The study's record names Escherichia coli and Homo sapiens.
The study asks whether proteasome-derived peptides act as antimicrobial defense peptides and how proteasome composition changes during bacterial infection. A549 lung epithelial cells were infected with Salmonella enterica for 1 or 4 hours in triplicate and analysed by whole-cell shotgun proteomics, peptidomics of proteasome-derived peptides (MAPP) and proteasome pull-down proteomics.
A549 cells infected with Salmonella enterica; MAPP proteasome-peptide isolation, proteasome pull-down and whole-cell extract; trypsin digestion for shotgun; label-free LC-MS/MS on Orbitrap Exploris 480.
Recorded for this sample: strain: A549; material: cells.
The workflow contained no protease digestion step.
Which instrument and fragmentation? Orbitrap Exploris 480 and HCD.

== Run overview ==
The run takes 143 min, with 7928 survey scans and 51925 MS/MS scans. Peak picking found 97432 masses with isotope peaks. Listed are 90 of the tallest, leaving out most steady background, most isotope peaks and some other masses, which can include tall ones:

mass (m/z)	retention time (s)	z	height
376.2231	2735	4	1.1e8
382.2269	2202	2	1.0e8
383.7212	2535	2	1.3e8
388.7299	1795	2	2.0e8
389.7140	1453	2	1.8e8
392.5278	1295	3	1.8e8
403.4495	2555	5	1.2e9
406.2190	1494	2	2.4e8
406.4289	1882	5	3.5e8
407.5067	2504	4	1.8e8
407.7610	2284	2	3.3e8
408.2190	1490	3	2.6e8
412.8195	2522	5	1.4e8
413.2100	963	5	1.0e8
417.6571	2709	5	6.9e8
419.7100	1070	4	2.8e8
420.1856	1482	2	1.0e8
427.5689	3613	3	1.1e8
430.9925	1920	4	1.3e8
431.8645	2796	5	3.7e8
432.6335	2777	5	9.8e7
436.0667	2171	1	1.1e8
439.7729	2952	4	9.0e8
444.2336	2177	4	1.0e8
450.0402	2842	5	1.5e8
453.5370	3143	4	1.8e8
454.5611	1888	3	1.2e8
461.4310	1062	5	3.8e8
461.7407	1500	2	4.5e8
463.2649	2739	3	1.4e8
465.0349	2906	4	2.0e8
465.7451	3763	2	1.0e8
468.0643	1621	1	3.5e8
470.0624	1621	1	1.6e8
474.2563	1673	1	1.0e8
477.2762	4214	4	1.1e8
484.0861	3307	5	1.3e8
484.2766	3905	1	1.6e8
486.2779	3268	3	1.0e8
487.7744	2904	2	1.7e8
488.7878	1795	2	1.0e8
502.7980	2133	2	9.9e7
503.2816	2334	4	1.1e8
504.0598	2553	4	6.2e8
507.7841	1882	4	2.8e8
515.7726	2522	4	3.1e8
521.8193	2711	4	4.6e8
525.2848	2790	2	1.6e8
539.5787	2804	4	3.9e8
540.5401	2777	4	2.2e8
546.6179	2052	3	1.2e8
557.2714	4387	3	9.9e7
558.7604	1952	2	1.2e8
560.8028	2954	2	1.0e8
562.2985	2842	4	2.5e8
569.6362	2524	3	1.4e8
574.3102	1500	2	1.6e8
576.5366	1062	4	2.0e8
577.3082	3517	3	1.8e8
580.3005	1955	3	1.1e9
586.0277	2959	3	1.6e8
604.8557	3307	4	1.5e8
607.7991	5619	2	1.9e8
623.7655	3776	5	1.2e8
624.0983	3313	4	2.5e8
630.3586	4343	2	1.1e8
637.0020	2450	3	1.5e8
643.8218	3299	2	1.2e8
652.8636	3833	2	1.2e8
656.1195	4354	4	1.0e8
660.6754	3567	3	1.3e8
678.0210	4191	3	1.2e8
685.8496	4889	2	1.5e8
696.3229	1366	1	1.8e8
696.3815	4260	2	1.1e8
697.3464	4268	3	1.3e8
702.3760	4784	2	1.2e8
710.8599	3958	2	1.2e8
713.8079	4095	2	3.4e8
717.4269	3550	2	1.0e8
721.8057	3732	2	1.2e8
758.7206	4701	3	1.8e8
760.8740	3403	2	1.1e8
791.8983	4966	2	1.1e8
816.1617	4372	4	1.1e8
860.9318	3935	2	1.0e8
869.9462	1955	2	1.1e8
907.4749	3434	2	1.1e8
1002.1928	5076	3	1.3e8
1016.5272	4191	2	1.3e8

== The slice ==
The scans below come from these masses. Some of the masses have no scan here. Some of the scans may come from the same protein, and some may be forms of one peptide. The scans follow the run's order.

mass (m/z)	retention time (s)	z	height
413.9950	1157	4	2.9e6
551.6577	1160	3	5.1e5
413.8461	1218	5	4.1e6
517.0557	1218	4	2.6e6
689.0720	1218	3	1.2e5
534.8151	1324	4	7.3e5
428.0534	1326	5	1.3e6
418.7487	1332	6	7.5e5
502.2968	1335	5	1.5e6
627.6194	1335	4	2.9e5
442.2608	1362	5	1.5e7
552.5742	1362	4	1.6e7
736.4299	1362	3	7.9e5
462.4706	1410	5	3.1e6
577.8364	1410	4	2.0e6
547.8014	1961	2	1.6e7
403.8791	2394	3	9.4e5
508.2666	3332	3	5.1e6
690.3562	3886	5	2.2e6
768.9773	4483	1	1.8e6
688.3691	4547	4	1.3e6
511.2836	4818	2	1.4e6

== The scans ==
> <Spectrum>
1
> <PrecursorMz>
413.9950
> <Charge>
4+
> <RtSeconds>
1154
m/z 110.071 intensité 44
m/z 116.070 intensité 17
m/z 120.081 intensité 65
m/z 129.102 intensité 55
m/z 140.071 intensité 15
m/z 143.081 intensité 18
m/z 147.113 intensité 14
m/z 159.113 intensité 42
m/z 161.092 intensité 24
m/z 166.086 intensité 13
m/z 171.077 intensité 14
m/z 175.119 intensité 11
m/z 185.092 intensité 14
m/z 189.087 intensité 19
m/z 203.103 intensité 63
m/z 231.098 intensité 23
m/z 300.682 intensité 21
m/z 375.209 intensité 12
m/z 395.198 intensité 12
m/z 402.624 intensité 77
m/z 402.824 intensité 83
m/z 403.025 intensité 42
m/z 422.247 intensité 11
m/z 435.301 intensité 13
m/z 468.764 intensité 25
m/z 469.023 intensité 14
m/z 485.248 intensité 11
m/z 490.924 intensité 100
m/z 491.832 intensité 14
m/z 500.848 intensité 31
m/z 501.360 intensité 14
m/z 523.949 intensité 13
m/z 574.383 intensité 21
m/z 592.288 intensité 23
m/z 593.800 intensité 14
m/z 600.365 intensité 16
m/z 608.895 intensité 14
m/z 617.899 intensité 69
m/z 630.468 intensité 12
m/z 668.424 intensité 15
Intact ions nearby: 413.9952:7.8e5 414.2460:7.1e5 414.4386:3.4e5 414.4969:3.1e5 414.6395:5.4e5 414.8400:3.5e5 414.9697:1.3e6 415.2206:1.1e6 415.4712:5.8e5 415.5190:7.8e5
Peptide call: TESTSFLEKKVKKK (99%)
Matched peaks: {"F immonium": 120.08, "y_1-18": 129.10, "y_1": 147.11, "a_2": 203.10, "b_2": 231.10, "y_7-18^2": 435.30, "y_8^2": 500.85, "y_9^2": 574.38, "y_10-18^2": 608.90, "y_10^2": 617.90, "y_5": 630.47, "y_11^2": 668.42}

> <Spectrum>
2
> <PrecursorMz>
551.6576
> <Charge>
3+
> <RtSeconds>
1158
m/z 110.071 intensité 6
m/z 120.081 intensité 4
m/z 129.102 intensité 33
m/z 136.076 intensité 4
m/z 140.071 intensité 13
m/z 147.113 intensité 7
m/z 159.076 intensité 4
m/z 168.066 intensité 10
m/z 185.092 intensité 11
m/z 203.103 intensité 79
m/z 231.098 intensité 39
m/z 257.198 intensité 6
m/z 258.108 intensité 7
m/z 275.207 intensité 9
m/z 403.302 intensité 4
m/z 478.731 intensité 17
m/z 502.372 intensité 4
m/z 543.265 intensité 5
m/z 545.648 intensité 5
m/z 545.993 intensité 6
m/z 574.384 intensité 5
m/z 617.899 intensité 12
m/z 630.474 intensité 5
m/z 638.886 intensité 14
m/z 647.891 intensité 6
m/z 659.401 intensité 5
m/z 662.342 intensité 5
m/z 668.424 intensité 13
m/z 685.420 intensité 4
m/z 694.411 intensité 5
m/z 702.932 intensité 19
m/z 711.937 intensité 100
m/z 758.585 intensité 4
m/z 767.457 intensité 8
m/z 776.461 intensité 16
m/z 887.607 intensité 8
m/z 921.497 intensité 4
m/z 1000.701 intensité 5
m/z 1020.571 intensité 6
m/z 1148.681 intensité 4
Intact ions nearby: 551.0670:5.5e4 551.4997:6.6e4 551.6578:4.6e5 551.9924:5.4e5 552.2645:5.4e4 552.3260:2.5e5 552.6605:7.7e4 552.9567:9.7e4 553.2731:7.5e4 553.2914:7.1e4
Same neutral mass as scan 1, at another charge and at about the same time. Recurring here: that scan's b_2, y_1, y_9^2, y_10^2 and y_11^2.
Peptide call: TESTSFLEKKVKKK (99%)
Matched peaks: {"F immonium": 120.08, "y_1-18": 129.10, "y_1": 147.11, "a_2": 203.10, "b_2": 231.10, "y_2-18": 257.20, "y_2": 275.21, "y_3": 403.30, "y_4": 502.37, "y_9^2": 574.38, "y_10^2": 617.90, "y_11^2": 668.42, "y_12-18^2": 702.93, "y_12^2": 711.94, "y_13-18^2": 767.46, "y_13^2": 776.46, "y_7": 887.61}

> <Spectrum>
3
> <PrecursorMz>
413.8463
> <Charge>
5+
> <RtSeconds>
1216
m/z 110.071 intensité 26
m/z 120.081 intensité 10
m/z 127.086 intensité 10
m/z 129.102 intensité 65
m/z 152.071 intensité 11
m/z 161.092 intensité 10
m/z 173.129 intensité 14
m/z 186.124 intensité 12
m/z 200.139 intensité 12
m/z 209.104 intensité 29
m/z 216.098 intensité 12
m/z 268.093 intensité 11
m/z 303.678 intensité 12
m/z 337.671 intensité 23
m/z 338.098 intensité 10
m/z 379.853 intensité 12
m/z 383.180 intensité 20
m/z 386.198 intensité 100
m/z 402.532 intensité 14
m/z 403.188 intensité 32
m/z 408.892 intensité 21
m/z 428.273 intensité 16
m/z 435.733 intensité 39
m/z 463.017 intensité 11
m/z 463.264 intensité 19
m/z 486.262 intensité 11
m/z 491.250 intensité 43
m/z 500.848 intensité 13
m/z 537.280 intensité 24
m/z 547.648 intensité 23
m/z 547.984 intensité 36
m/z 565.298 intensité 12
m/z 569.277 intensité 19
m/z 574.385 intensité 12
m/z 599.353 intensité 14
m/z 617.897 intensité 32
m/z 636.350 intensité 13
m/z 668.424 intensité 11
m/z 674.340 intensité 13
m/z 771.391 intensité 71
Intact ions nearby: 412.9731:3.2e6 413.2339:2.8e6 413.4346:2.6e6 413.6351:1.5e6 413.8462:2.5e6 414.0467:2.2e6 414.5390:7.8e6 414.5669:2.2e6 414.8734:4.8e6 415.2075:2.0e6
Against scan 2, this peptide measures about 412.24 Da heavier. Recurring here: scan 2's y_9^2, y_10^2 and y_11^2.
Peptide call: GVKQTESTSFLEKKVKKK (60%)
Matched peaks: {"F immonium": 120.08, "a_2": 129.10, "y_8^2": 500.85, "y_9^2": 574.39, "y_10^2": 617.90, "y_11^2": 668.42}

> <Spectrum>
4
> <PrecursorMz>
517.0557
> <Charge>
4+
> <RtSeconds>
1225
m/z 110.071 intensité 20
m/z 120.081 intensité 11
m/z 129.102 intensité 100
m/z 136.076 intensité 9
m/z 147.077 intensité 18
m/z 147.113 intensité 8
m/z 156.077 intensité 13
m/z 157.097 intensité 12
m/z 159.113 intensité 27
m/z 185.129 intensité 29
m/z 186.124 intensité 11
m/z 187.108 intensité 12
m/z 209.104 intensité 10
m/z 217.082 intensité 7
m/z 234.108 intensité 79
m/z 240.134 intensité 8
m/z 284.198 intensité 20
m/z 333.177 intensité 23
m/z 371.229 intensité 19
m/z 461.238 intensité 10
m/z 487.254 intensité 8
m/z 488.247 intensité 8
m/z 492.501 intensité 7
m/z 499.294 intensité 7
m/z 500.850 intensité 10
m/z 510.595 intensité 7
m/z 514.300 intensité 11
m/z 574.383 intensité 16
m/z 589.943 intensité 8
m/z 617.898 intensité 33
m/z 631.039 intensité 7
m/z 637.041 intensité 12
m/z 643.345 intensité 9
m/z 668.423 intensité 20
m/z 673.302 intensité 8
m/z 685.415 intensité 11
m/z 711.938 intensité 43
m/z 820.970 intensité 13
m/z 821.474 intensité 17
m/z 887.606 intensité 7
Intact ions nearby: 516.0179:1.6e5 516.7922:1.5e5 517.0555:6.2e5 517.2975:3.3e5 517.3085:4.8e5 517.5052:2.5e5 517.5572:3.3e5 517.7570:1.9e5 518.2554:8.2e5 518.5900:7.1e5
Relative to scan 2, this peptide measures about 412.24 Da heavier. The peaks in common include scan 2's y_1, y_7, y_9^2, y_10^2, y_11^2 and y_12^2. Shifted by that mass: scan 2's b_2 to 643.35 (b_6 here).
Peptide call: GVKQTESTSFLEKKVKKK (99%)
Matched peaks: {"F immonium": 120.08, "a_2": 129.10, "y_1": 147.11, "b_2": 157.10, "internal-ES": 217.08, "internal-LEK": 371.23, "internal-KQTE": 487.25, "y_8^2": 500.85, "b_5": 514.30, "y_9^2": 574.38, "y_10^2": 617.90, "y_16^3": 637.04, "b_6": 643.35, "y_11^2": 668.42, "y_12^2": 711.94, "y_7": 887.61}

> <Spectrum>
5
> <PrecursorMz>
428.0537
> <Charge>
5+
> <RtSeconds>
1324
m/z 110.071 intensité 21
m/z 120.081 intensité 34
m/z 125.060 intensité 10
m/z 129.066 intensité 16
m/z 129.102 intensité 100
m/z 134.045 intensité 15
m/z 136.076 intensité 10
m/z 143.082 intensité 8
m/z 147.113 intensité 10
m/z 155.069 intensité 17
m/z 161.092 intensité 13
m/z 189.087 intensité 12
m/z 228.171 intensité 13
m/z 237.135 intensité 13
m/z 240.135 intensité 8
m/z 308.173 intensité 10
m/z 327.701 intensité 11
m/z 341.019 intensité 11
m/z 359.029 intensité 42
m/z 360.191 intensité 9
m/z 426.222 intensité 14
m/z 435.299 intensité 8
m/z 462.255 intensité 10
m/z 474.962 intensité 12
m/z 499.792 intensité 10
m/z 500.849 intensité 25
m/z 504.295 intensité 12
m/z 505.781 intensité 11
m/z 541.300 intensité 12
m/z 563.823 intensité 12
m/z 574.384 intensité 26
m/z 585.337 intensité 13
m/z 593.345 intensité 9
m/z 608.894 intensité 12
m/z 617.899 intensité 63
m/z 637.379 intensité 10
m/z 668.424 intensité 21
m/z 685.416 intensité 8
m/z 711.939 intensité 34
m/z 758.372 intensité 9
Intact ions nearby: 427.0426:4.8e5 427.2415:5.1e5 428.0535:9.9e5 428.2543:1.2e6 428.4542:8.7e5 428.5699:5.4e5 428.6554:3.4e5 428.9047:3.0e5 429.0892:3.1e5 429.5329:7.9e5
Compared with scan 4, the neutral mass is about 71.04 Da heavier. The peaks in common include that scan's y_1, y_8^2, y_9^2, y_10^2, y_11^2 and y_12^2. Shifted by that mass: scan 4's b_5 to 585.34 (b_6 here).
Peptide call: AGVKQTESTSFLEKKVKKK (90%)
Matched peaks: {"F immonium": 120.08, "b_2": 129.07, "y_1-18": 129.10, "y_1": 147.11, "y_7-18^2": 435.30, "y_12^3": 474.96, "y_8^2": 500.85, "y_9^2": 574.38, "b_6": 585.34, "y_10-18^2": 608.89, "y_10^2": 617.90, "y_11^2": 668.42, "y_12^2": 711.94}

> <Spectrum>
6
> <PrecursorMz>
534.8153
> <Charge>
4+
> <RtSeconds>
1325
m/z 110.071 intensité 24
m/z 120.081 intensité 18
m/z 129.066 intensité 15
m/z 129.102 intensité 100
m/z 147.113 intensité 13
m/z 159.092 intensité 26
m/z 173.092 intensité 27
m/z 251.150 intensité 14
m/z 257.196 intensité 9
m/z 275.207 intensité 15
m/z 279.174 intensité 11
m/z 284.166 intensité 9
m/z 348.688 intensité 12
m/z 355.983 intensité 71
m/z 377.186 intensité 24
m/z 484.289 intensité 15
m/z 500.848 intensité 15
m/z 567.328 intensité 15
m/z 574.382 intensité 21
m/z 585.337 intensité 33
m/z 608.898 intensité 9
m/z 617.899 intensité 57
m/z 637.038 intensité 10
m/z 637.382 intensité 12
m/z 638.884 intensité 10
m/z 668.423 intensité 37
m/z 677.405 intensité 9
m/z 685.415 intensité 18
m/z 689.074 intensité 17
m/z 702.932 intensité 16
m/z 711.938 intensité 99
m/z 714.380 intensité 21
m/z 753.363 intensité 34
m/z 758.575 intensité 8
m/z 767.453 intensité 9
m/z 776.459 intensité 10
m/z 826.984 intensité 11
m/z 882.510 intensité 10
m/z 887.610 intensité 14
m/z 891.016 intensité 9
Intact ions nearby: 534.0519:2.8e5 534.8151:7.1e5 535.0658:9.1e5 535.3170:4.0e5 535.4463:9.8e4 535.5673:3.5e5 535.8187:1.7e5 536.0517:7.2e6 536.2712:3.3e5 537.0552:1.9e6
Same neutral mass as scan 5, in a different charge state and at about the same time. Recurring here: that scan's b_2, b_6, y_1, y_8^2, y_9^2, y_10^2, y_11^2 and y_12^2.
Peptide call: AGVKQTESTSFLEKKVKKK (99%)
Matched peaks: {"F immonium": 120.08, "b_2": 129.07, "y_1-18": 129.10, "y_1": 147.11, "y_2-18": 257.20, "y_2": 275.21, "b_6-18^2": 284.17, "b_7-18^2": 348.69, "b_5": 484.29, "y_8^2": 500.85, "b_6-18": 567.33, "y_9^2": 574.38, "b_6": 585.34, "y_10-18^2": 608.90, "y_10^2": 617.90, "y_16^3": 637.04, "y_11^2": 668.42, "y_18^3": 689.07, "y_12-18^2": 702.93, "y_12^2": 711.94, "b_7": 714.38, "y_13-18^2": 767.45, "y_13^2": 776.46, "y_14^2": 826.98, "y_7": 887.61, "y_15^2": 891.02}

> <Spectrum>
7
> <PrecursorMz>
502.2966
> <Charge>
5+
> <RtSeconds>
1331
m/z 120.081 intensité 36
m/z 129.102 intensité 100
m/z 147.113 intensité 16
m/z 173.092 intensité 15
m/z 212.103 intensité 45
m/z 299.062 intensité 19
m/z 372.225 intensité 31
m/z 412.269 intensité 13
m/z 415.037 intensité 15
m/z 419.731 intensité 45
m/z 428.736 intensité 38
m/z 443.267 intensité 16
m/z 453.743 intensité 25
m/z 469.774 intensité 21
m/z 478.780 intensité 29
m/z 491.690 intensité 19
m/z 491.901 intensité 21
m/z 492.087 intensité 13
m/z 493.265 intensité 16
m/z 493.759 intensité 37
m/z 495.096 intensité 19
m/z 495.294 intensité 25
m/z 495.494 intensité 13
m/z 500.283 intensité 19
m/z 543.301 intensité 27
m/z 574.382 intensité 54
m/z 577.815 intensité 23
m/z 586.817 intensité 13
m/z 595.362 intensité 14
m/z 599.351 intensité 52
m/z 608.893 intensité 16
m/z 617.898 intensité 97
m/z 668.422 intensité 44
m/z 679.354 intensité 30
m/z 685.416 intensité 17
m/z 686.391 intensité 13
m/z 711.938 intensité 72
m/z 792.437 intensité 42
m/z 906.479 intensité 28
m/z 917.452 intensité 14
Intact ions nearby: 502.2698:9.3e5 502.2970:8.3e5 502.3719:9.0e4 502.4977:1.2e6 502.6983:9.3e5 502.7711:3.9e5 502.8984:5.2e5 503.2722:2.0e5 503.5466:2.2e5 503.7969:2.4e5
Relative to scan 5, this peptide measures about 371.21 Da heavier. Shared peaks include scan 5's y_1, y_9^2, y_10^2, y_11^2 and y_12^2. Moved by the same mass: scan 5's b_2 to 500.28 (b_6 here).
Peptide call: KATAAGVKQTESTSFLEKKVKKK (90%)
Matched peaks: {"F immonium": 120.08, "y_1-18": 129.10, "y_1": 147.11, "internal-AT": 173.09, "b_4": 372.23, "y_10^3": 412.27, "b_5": 443.27, "b_10-18^2": 469.77, "b_10^2": 478.78, "b_6": 500.28, "b_11^2": 543.30, "y_9^2": 574.38, "b_12-18^2": 577.82, "b_12^2": 586.82, "b_7": 599.35, "y_10-18^2": 608.89, "y_10^2": 617.90, "y_11^2": 668.42, "y_12^2": 711.94}

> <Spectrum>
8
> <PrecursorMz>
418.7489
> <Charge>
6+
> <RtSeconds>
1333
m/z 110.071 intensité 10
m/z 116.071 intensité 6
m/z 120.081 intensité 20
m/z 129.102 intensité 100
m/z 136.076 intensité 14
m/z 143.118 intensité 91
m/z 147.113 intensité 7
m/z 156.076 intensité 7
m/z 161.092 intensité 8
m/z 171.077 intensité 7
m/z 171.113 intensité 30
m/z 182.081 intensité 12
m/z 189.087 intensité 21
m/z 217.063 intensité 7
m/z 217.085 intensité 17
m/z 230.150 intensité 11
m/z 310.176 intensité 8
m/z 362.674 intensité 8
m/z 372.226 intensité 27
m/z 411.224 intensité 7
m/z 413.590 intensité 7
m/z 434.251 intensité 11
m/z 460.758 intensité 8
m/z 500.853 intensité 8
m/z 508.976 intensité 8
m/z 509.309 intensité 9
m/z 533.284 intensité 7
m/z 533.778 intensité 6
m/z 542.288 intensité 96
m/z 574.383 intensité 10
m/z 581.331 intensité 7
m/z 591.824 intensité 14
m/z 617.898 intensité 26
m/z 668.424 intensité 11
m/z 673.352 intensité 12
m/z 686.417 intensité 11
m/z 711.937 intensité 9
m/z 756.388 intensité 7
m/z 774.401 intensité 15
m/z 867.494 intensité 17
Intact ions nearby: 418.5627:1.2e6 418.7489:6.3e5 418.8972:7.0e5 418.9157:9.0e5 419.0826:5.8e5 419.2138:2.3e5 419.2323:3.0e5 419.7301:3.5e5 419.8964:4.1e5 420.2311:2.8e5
Same neutral mass as scan 7, in a different charge state and at about the same time. The peaks in common include that scan's b_4, y_1, y_9^2, y_10^2, y_11^2 and y_12^2.
Peptide call: KATAAGVKQTESTSFLEKKVKKK (90%)
Matched peaks: {"F immonium": 120.08, "y_1-18": 129.10, "y_1": 147.11, "b_4": 372.23, "y_8^2": 500.85, "y_9^2": 574.38, "y_10^2": 617.90, "y_11^2": 668.42, "y_12^2": 711.94}
Probable co-eluting peptide: AVSEGTKAVTKY [z=3] - b_2 171.11, y_1 182.08, y_2 310.18, y_3 411.22, y_5 581.33, b_7 673.35, y_8 867.49

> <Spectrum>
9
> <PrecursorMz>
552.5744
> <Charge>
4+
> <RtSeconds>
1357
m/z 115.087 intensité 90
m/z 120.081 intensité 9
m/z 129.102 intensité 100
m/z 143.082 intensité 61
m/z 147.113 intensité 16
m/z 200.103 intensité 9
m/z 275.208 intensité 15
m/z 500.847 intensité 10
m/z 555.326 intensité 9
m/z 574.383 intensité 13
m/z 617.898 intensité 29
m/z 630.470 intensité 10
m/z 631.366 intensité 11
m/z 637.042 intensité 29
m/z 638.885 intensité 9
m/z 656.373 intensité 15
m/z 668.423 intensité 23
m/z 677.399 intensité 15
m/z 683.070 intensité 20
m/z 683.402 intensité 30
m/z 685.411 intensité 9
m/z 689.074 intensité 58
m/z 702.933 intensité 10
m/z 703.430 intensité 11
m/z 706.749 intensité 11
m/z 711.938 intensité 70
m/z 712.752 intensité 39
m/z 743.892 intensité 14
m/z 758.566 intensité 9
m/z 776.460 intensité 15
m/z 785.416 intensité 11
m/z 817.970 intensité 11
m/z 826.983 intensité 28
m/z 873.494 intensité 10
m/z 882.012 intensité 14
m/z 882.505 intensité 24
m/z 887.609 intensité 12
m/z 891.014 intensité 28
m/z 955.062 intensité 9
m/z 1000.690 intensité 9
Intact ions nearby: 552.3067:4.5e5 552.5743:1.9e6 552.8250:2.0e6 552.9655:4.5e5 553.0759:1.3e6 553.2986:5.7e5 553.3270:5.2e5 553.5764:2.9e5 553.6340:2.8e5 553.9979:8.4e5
Relative to scan 5, the neutral mass is about 71.04 Da heavier. The peaks in common include that scan's y_1, y_8^2, y_9^2, y_10^2, y_11^2 and y_12^2. Moved by the same mass: scan 5's b_2 to 200.10 (b_3 here), b_6 to 656.37 (b_7 here).
Peptide call: AAGVKQTESTSFLEKKVKKK (99%)
Matched peaks: {"a_2": 115.09, "F immonium": 120.08, "y_1-18": 129.10, "b_2": 143.08, "y_1": 147.11, "b_3": 200.10, "y_2": 275.21, "y_8^2": 500.85, "b_6": 555.33, "y_9^2": 574.38, "y_10^2": 617.90, "y_5": 630.47, "y_16^3": 637.04, "b_7": 656.37, "y_11^2": 668.42, "y_18^3": 689.07, "y_12-18^2": 702.93, "y_12-17^2": 703.43, "y_12^2": 711.94, "y_19^3": 712.75, "y_6": 758.57, "y_13^2": 776.46, "b_8": 785.42, "y_14^2": 826.98, "y_15-18^2": 882.01, "y_15-17^2": 882.51, "y_7": 887.61, "y_15^2": 891.01, "y_16^2": 955.06, "y_8": 1000.69}

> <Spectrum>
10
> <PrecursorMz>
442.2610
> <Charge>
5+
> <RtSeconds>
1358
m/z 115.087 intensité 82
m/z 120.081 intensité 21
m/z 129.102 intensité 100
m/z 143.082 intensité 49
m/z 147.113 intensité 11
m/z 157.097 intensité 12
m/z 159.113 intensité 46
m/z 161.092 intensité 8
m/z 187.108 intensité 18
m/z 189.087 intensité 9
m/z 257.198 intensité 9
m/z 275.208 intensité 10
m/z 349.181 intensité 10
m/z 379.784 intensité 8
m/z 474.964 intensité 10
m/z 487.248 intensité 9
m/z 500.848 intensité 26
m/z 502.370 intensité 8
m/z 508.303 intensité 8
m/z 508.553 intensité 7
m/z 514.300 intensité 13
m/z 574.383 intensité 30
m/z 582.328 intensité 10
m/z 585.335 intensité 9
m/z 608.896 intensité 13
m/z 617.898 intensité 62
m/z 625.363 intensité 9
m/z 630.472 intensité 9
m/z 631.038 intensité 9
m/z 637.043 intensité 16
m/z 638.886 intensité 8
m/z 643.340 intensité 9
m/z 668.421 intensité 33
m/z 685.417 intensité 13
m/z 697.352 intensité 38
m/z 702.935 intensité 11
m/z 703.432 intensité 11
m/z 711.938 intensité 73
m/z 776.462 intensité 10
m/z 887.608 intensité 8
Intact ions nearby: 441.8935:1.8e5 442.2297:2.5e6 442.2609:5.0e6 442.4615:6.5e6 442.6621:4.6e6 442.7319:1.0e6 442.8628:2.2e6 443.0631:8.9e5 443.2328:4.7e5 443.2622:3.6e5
Same neutral mass as scan 9, in a different charge state and at about the same time. Shared peaks include scan 9's y_7, y_8^2, y_9^2, y_10^2, y_11^2, y_12^2, y_13^2 and y_16^3.
Peptide call: AAGVKQTESTSFLEKKVKKK (99%)
Matched peaks: {"a_2": 115.09, "F immonium": 120.08, "y_1-18": 129.10, "b_2": 143.08, "y_1": 147.11, "internal-GV": 157.10, "internal-ST-28": 161.09, "internal-ST": 189.09, "y_2-18": 257.20, "y_2": 275.21, "y_6^2": 379.78, "y_12^3": 474.96, "b_10^2": 487.25, "y_8^2": 500.85, "y_4": 502.37, "y_9^2": 574.38, "y_10-18^2": 608.90, "y_10^2": 617.90, "y_5": 630.47, "y_16^3": 637.04, "y_11^2": 668.42, "y_12-18^2": 702.94, "y_12-18^2 M+1": 703.43, "y_12^2": 711.94, "y_13^2": 776.46, "y_7": 887.61}

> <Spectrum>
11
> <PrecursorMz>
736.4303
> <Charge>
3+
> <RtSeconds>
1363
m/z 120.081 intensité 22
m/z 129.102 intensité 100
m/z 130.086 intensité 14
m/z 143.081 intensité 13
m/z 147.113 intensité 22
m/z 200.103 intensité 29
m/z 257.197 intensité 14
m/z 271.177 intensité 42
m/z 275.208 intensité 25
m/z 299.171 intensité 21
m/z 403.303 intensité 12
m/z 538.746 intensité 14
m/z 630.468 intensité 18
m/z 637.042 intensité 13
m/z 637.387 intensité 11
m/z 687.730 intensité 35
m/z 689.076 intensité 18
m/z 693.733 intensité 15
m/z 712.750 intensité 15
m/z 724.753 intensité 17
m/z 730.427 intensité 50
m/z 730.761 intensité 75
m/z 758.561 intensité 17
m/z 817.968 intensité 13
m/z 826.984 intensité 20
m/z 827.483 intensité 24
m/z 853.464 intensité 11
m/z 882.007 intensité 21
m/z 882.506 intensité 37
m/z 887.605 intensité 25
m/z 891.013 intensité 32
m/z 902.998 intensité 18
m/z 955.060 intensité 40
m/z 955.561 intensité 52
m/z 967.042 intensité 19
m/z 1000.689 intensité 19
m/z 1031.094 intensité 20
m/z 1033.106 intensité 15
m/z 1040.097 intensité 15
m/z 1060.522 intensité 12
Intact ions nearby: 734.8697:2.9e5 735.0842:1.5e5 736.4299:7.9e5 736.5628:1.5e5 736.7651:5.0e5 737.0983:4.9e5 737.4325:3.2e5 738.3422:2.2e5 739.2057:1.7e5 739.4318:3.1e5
The same neutral mass as scan 10, in a different charge state and at about the same time. Recurring here: that scan's b_2, y_1, y_2, y_5 and y_7.
Peptide call: AAGVKQTESTSFLEKKVKKK (99%)
Matched peaks: {"F immonium": 120.08, "y_1-18": 129.10, "y_1-17": 130.09, "b_2": 143.08, "y_1": 147.11, "b_3": 200.10, "y_2-18": 257.20, "a_4": 271.18, "y_2": 275.21, "b_4": 299.17, "y_3": 403.30, "y_5": 630.47, "y_18^3": 689.08, "y_19^3": 712.75, "p-18^3": 730.43, "p-17^3": 730.76, "y_6": 758.56, "y_14^2": 826.98, "y_14^2 M+1": 827.48, "b_16^2": 853.46, "y_15-18^2": 882.01, "y_15-17^2": 882.51, "y_7": 887.61, "y_15^2": 891.01, "b_17^2": 903.00, "y_16^2": 955.06, "y_16^2 M+1": 955.56, "b_18^2": 967.04, "y_8": 1000.69, "b_19^2": 1031.09, "y_18^2": 1033.11, "b_11": 1060.52}

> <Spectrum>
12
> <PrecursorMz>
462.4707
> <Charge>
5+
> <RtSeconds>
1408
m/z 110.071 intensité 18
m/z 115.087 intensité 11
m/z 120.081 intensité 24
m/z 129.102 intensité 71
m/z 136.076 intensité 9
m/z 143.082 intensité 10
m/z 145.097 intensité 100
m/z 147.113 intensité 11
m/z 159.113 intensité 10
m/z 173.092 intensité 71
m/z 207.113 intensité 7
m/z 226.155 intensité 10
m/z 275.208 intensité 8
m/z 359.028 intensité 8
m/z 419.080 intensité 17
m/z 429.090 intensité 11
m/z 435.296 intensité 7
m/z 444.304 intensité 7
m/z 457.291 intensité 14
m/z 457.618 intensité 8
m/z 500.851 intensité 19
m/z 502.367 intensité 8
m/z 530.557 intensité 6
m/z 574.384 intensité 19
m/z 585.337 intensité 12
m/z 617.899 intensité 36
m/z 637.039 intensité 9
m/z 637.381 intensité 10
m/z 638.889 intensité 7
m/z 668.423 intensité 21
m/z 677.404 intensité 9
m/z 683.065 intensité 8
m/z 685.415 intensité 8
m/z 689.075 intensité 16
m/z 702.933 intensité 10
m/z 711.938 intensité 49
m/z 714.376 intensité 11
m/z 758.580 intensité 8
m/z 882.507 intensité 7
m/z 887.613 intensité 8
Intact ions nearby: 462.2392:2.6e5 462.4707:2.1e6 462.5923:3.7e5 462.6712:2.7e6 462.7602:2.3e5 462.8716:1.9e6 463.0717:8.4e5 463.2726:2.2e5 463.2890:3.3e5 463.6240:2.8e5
Compared with scan 11, this peptide measures about 101.05 Da heavier. Shared peaks include that scan's y_1, y_2, y_7 and y_18^3.
Peptide call: TAAGVKQTESTSFLEKKVKKK (99%)
Matched peaks: {"internal-AA-28": 115.09, "F immonium": 120.08, "y_1-18": 129.10, "internal-AA": 143.08, "a_2": 145.10, "y_1": 147.11, "b_2": 173.09, "y_2": 275.21, "y_7-18^2": 435.30, "y_7^2": 444.30, "y_8^2": 500.85, "y_4": 502.37, "y_9^2": 574.38, "y_10^2": 617.90, "y_16^3": 637.04, "y_11^2": 668.42, "y_18^3": 689.08, "y_12-18^2": 702.93, "y_12^2": 711.94, "y_15-17^2": 882.51, "y_7": 887.61}

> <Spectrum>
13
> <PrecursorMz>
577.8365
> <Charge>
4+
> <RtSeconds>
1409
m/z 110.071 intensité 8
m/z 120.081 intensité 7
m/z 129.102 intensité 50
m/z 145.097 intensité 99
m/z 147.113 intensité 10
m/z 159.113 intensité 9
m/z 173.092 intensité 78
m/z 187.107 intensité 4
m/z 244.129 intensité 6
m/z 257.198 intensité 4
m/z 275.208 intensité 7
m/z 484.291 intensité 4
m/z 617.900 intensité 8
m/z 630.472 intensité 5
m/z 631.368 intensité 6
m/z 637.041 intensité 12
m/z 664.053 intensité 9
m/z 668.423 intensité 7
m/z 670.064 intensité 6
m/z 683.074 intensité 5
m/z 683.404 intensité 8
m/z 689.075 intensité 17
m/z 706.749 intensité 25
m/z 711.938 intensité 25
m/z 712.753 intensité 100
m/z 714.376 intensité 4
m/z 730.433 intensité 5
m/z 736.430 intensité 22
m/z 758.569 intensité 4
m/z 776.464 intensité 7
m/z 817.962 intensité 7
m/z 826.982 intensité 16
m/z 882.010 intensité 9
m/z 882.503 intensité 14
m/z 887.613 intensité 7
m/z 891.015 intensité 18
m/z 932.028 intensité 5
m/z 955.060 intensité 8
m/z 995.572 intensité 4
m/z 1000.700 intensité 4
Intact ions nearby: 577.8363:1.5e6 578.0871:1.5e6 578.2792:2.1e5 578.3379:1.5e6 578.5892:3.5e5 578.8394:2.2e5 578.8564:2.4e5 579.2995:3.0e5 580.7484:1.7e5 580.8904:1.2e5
Same neutral mass as scan 12, in a different charge state and at about the same time. Shared peaks include scan 12's y_1, y_2, y_7, y_10^2, y_11^2, y_12^2, y_16^3 and y_18^3.
Peptide call: TAAGVKQTESTSFLEKKVKKK (99%)
Matched peaks: {"F immonium": 120.08, "y_1-18": 129.10, "a_2": 145.10, "y_1": 147.11, "b_2": 173.09, "b_3": 244.13, "y_2-18": 257.20, "y_2": 275.21, "y_10^2": 617.90, "y_5": 630.47, "y_16^3": 637.04, "y_11^2": 668.42, "y_17^3": 670.06, "y_18^3": 689.08, "y_12^2": 711.94, "y_19^3": 712.75, "y_20^3": 736.43, "y_6": 758.57, "y_13^2": 776.46, "y_14^2": 826.98, "y_15-18^2": 882.01, "y_15-17^2": 882.50, "y_7": 887.61, "y_15^2": 891.02, "y_16^2": 955.06, "y_8": 1000.70}

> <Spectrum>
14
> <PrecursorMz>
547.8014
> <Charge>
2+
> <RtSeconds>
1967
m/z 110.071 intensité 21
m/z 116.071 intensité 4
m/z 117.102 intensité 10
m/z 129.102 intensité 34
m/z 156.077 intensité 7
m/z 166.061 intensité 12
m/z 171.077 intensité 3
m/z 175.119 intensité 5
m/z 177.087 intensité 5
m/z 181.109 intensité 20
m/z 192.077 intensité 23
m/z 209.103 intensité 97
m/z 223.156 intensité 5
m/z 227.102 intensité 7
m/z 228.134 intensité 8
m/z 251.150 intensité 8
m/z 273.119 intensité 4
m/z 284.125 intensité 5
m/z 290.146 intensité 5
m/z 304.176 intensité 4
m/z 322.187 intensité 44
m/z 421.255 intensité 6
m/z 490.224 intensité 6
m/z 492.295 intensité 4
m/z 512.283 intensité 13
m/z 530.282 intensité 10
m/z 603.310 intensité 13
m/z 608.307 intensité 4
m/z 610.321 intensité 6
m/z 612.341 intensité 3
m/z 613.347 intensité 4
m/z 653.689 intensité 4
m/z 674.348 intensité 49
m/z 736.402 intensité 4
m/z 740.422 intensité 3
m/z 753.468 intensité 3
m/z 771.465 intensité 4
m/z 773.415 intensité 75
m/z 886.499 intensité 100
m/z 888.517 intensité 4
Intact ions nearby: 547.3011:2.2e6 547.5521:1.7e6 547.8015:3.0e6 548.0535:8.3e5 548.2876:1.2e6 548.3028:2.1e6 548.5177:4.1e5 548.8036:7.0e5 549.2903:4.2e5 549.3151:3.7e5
Peptide call: AHLVALAERD (99%)
Matched peaks: {"H immonium": 110.07, "a_2": 181.11, "b_2": 209.10, "internal-HL-28": 223.16, "internal-HL": 251.15, "y_2-17": 273.12, "y_2": 290.15, "b_3-18": 304.18, "b_3": 322.19, "b_4": 421.26, "y_4": 490.22, "b_5": 492.30, "y_9^2": 512.28, "y_5": 603.31, "y_6": 674.35, "y_7": 773.42, "y_8": 886.50}

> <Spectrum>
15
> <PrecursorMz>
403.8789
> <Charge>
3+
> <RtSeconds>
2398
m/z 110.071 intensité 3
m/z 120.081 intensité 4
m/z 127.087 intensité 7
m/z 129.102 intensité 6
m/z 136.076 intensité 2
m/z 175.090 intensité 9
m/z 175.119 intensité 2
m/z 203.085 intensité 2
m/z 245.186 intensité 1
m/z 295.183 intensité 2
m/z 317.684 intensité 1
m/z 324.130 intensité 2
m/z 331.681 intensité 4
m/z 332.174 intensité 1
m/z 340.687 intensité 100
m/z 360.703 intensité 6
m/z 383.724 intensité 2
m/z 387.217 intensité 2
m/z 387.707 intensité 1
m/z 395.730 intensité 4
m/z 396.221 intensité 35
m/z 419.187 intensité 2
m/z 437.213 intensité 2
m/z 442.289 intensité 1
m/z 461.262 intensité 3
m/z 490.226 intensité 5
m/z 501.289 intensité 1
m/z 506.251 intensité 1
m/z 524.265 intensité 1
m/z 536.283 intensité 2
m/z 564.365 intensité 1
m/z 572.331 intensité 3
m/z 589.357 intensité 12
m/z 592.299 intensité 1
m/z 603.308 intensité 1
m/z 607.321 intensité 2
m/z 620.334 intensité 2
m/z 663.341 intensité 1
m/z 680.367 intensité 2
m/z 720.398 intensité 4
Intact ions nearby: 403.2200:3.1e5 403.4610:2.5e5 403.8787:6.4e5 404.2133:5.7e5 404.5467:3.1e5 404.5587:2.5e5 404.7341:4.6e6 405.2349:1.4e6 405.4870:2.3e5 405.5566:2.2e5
Relative to scan 14, the neutral mass is about 115.03 Da heavier. Shared peaks include that scan's y_4 and y_5. Moved by the same mass: scan 14's b_2 to 324.13 (b_3 here), b_3 to 437.21 (b_4 here), b_4 to 536.28 (b_5 here), b_5 to 607.32 (b_6 here).
Peptide call: DAHLVALAERD (99%)
Matched peaks: {"H immonium": 110.07, "b_3": 324.13, "b_7^2": 360.70, "y_7^2": 387.22, "b_8^2": 396.22, "y_3": 419.19, "b_4": 437.21, "y_4": 490.23, "b_5": 536.28, "y_5": 603.31, "b_6": 607.32, "b_7": 720.40}

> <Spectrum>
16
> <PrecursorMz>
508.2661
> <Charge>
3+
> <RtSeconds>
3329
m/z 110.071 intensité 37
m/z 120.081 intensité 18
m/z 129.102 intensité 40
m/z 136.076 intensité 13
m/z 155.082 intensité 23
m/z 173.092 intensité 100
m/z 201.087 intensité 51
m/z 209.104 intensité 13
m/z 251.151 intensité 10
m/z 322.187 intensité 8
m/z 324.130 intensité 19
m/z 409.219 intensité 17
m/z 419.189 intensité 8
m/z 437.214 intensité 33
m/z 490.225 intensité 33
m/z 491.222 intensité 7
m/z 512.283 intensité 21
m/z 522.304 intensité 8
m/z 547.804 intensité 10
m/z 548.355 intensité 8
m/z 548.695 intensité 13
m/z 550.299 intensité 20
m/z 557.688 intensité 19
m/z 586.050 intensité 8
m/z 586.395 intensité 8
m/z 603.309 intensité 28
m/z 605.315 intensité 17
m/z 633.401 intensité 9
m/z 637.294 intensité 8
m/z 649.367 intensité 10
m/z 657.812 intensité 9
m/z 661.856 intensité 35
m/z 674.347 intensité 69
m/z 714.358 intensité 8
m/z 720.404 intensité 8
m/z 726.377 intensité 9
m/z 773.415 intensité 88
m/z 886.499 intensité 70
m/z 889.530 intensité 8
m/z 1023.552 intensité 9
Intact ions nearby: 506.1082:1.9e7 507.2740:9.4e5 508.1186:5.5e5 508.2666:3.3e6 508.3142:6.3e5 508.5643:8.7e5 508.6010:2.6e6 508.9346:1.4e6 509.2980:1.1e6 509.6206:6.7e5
Compared with scan 15, this peptide measures about 313.16 Da heavier. Shared peaks include that scan's y_3, y_4 and y_5. Shifted by that mass: scan 15's b_3 to 637.29 (b_6 here).
Peptide call: AEIDAHLVALAERD (99%)
Matched peaks: {"H immonium": 110.07, "a_2": 173.09, "b_2": 201.09, "internal-AH": 209.10, "internal-HL": 251.15, "internal-AHL": 322.19, "internal-DAH": 324.13, "y_3": 419.19, "internal-IDAH": 437.21, "y_4": 490.23, "y_9^2": 512.28, "y_10^2": 547.80, "y_5": 603.31, "y_11^2": 605.32, "b_6": 637.29, "y_12^2": 661.86, "y_6": 674.35, "y_13^2": 726.38, "y_7": 773.42, "y_8": 886.50, "y_9": 1023.55}

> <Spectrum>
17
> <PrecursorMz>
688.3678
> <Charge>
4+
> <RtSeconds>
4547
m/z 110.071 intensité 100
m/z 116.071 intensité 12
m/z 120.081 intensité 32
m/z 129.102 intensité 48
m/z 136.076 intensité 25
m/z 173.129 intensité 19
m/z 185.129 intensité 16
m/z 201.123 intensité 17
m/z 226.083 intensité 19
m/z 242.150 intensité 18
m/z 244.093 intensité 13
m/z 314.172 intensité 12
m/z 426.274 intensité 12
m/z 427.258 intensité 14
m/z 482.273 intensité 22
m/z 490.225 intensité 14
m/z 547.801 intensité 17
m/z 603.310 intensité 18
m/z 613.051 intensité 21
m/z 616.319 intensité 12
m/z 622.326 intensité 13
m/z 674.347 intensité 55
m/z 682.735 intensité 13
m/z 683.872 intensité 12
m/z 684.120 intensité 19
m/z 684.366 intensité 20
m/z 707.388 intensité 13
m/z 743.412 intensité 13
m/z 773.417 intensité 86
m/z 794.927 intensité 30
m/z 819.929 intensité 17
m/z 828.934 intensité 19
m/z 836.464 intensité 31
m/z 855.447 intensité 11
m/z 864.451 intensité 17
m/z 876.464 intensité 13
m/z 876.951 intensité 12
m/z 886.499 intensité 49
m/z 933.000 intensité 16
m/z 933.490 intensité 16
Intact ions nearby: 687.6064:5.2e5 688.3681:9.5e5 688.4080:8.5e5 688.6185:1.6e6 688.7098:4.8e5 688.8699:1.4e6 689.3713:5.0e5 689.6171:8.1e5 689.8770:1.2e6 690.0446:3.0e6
Relative to scan 16, this peptide measures about 1227.67 Da heavier. Shared peaks include scan 16's y_4, y_5, y_6, y_7, y_8 and y_10^2.
Peptide call: ENPKFRILTEAEIDAHLVALAERD (90%)
Matched peaks: {"H immonium": 110.07, "F immonium": 120.08, "internal-AL": 185.13, "b_2-18": 226.08, "b_2": 244.09, "internal-AEI": 314.17, "y_4": 490.23, "y_10^2": 547.80, "y_5": 603.31, "b_5": 616.32, "b_16^3": 622.33, "y_6": 674.35, "p-18^4": 683.87, "p-17^4": 684.12, "p-17^4 M+1": 684.37, "y_7": 773.42, "b_14-18^2": 819.93, "b_14^2": 828.93, "y_22^3": 836.46, "b_15-18^2": 855.45, "b_15^2": 864.45, "y_16^2": 876.95, "y_8": 886.50, "y_17^2": 933.49}

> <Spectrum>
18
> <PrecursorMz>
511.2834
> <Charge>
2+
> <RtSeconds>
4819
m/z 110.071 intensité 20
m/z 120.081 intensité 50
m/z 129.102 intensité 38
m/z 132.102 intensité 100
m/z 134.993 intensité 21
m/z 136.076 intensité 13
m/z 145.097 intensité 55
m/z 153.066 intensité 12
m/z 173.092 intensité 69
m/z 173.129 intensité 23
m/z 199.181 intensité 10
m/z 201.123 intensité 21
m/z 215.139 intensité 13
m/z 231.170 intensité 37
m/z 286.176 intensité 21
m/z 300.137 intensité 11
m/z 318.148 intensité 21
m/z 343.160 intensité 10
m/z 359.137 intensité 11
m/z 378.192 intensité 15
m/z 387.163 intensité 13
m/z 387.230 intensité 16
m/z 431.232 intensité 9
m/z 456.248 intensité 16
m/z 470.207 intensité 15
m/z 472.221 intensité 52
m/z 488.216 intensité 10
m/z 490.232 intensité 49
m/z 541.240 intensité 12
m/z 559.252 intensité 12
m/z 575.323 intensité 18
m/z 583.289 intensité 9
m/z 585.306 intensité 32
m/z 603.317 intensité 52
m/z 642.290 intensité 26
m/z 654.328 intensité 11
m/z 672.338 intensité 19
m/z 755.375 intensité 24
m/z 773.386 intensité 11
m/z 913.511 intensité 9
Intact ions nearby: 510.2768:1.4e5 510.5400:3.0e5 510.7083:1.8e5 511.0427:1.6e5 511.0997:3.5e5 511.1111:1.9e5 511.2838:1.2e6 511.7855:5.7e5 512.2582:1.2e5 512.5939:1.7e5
Peptide call: TAITCLSTVL (99%)
Matched peaks: {"y_1": 132.10, "a_2": 145.10, "b_2": 173.09, "internal-LS-28": 173.13, "internal-LS": 201.12, "internal-IT": 215.14, "y_2": 231.17, "b_3": 286.18, "internal-ITC-18": 300.14, "internal-ITC": 318.15, "internal-ITCL": 431.23, "b_5-18": 472.22, "b_5": 490.23, "a_6": 575.32, "b_6-18": 585.31, "b_6": 603.32, "b_7-18": 672.34, "b_8-18": 773.39}

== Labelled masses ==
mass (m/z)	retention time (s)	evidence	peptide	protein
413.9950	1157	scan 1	TESTSFLEKKVKKK	PSMA6
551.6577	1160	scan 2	TESTSFLEKKVKKK	PSMA6
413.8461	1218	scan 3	GVKQTESTSFLEKKVKKK (uncertain)	PSMA6, if the peptide is right
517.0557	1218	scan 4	GVKQTESTSFLEKKVKKK	PSMA6
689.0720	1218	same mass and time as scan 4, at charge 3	GVKQTESTSFLEKKVKKK	PSMA6
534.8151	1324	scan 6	AGVKQTESTSFLEKKVKKK	PSMA6
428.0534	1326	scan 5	AGVKQTESTSFLEKKVKKK	PSMA6
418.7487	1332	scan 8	KATAAGVKQTESTSFLEKKVKKK	PSMA6
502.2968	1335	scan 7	KATAAGVKQTESTSFLEKKVKKK	PSMA6
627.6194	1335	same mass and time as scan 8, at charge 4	KATAAGVKQTESTSFLEKKVKKK	PSMA6
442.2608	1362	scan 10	AAGVKQTESTSFLEKKVKKK	PSMA6
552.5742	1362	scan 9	AAGVKQTESTSFLEKKVKKK	PSMA6
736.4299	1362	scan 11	AAGVKQTESTSFLEKKVKKK	PSMA6
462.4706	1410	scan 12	TAAGVKQTESTSFLEKKVKKK	PSMA6
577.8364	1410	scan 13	TAAGVKQTESTSFLEKKVKKK	PSMA6
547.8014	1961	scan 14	AHLVALAERD	PSMA6
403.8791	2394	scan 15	DAHLVALAERD	PSMA6
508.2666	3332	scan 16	AEIDAHLVALAERD	PSMA6
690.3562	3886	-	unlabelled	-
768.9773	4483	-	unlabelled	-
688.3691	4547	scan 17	ENPKFRILTEAEIDAHLVALAERD	PSMA6
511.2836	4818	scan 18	TAITCLSTVL	PSMA6

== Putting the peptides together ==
- Scans 1, 2, 4, 5, 6, 7, 8, 9, 10, 11, 12, 13, 14, 15, 16, 17 and 18: 11 peptides of Proteasome subunit alpha type-6 (PSMA6, P60900). These scans cover residues 164-186, 197-206 and 223-246 of its 246 residues. Scan 3 may belong here too.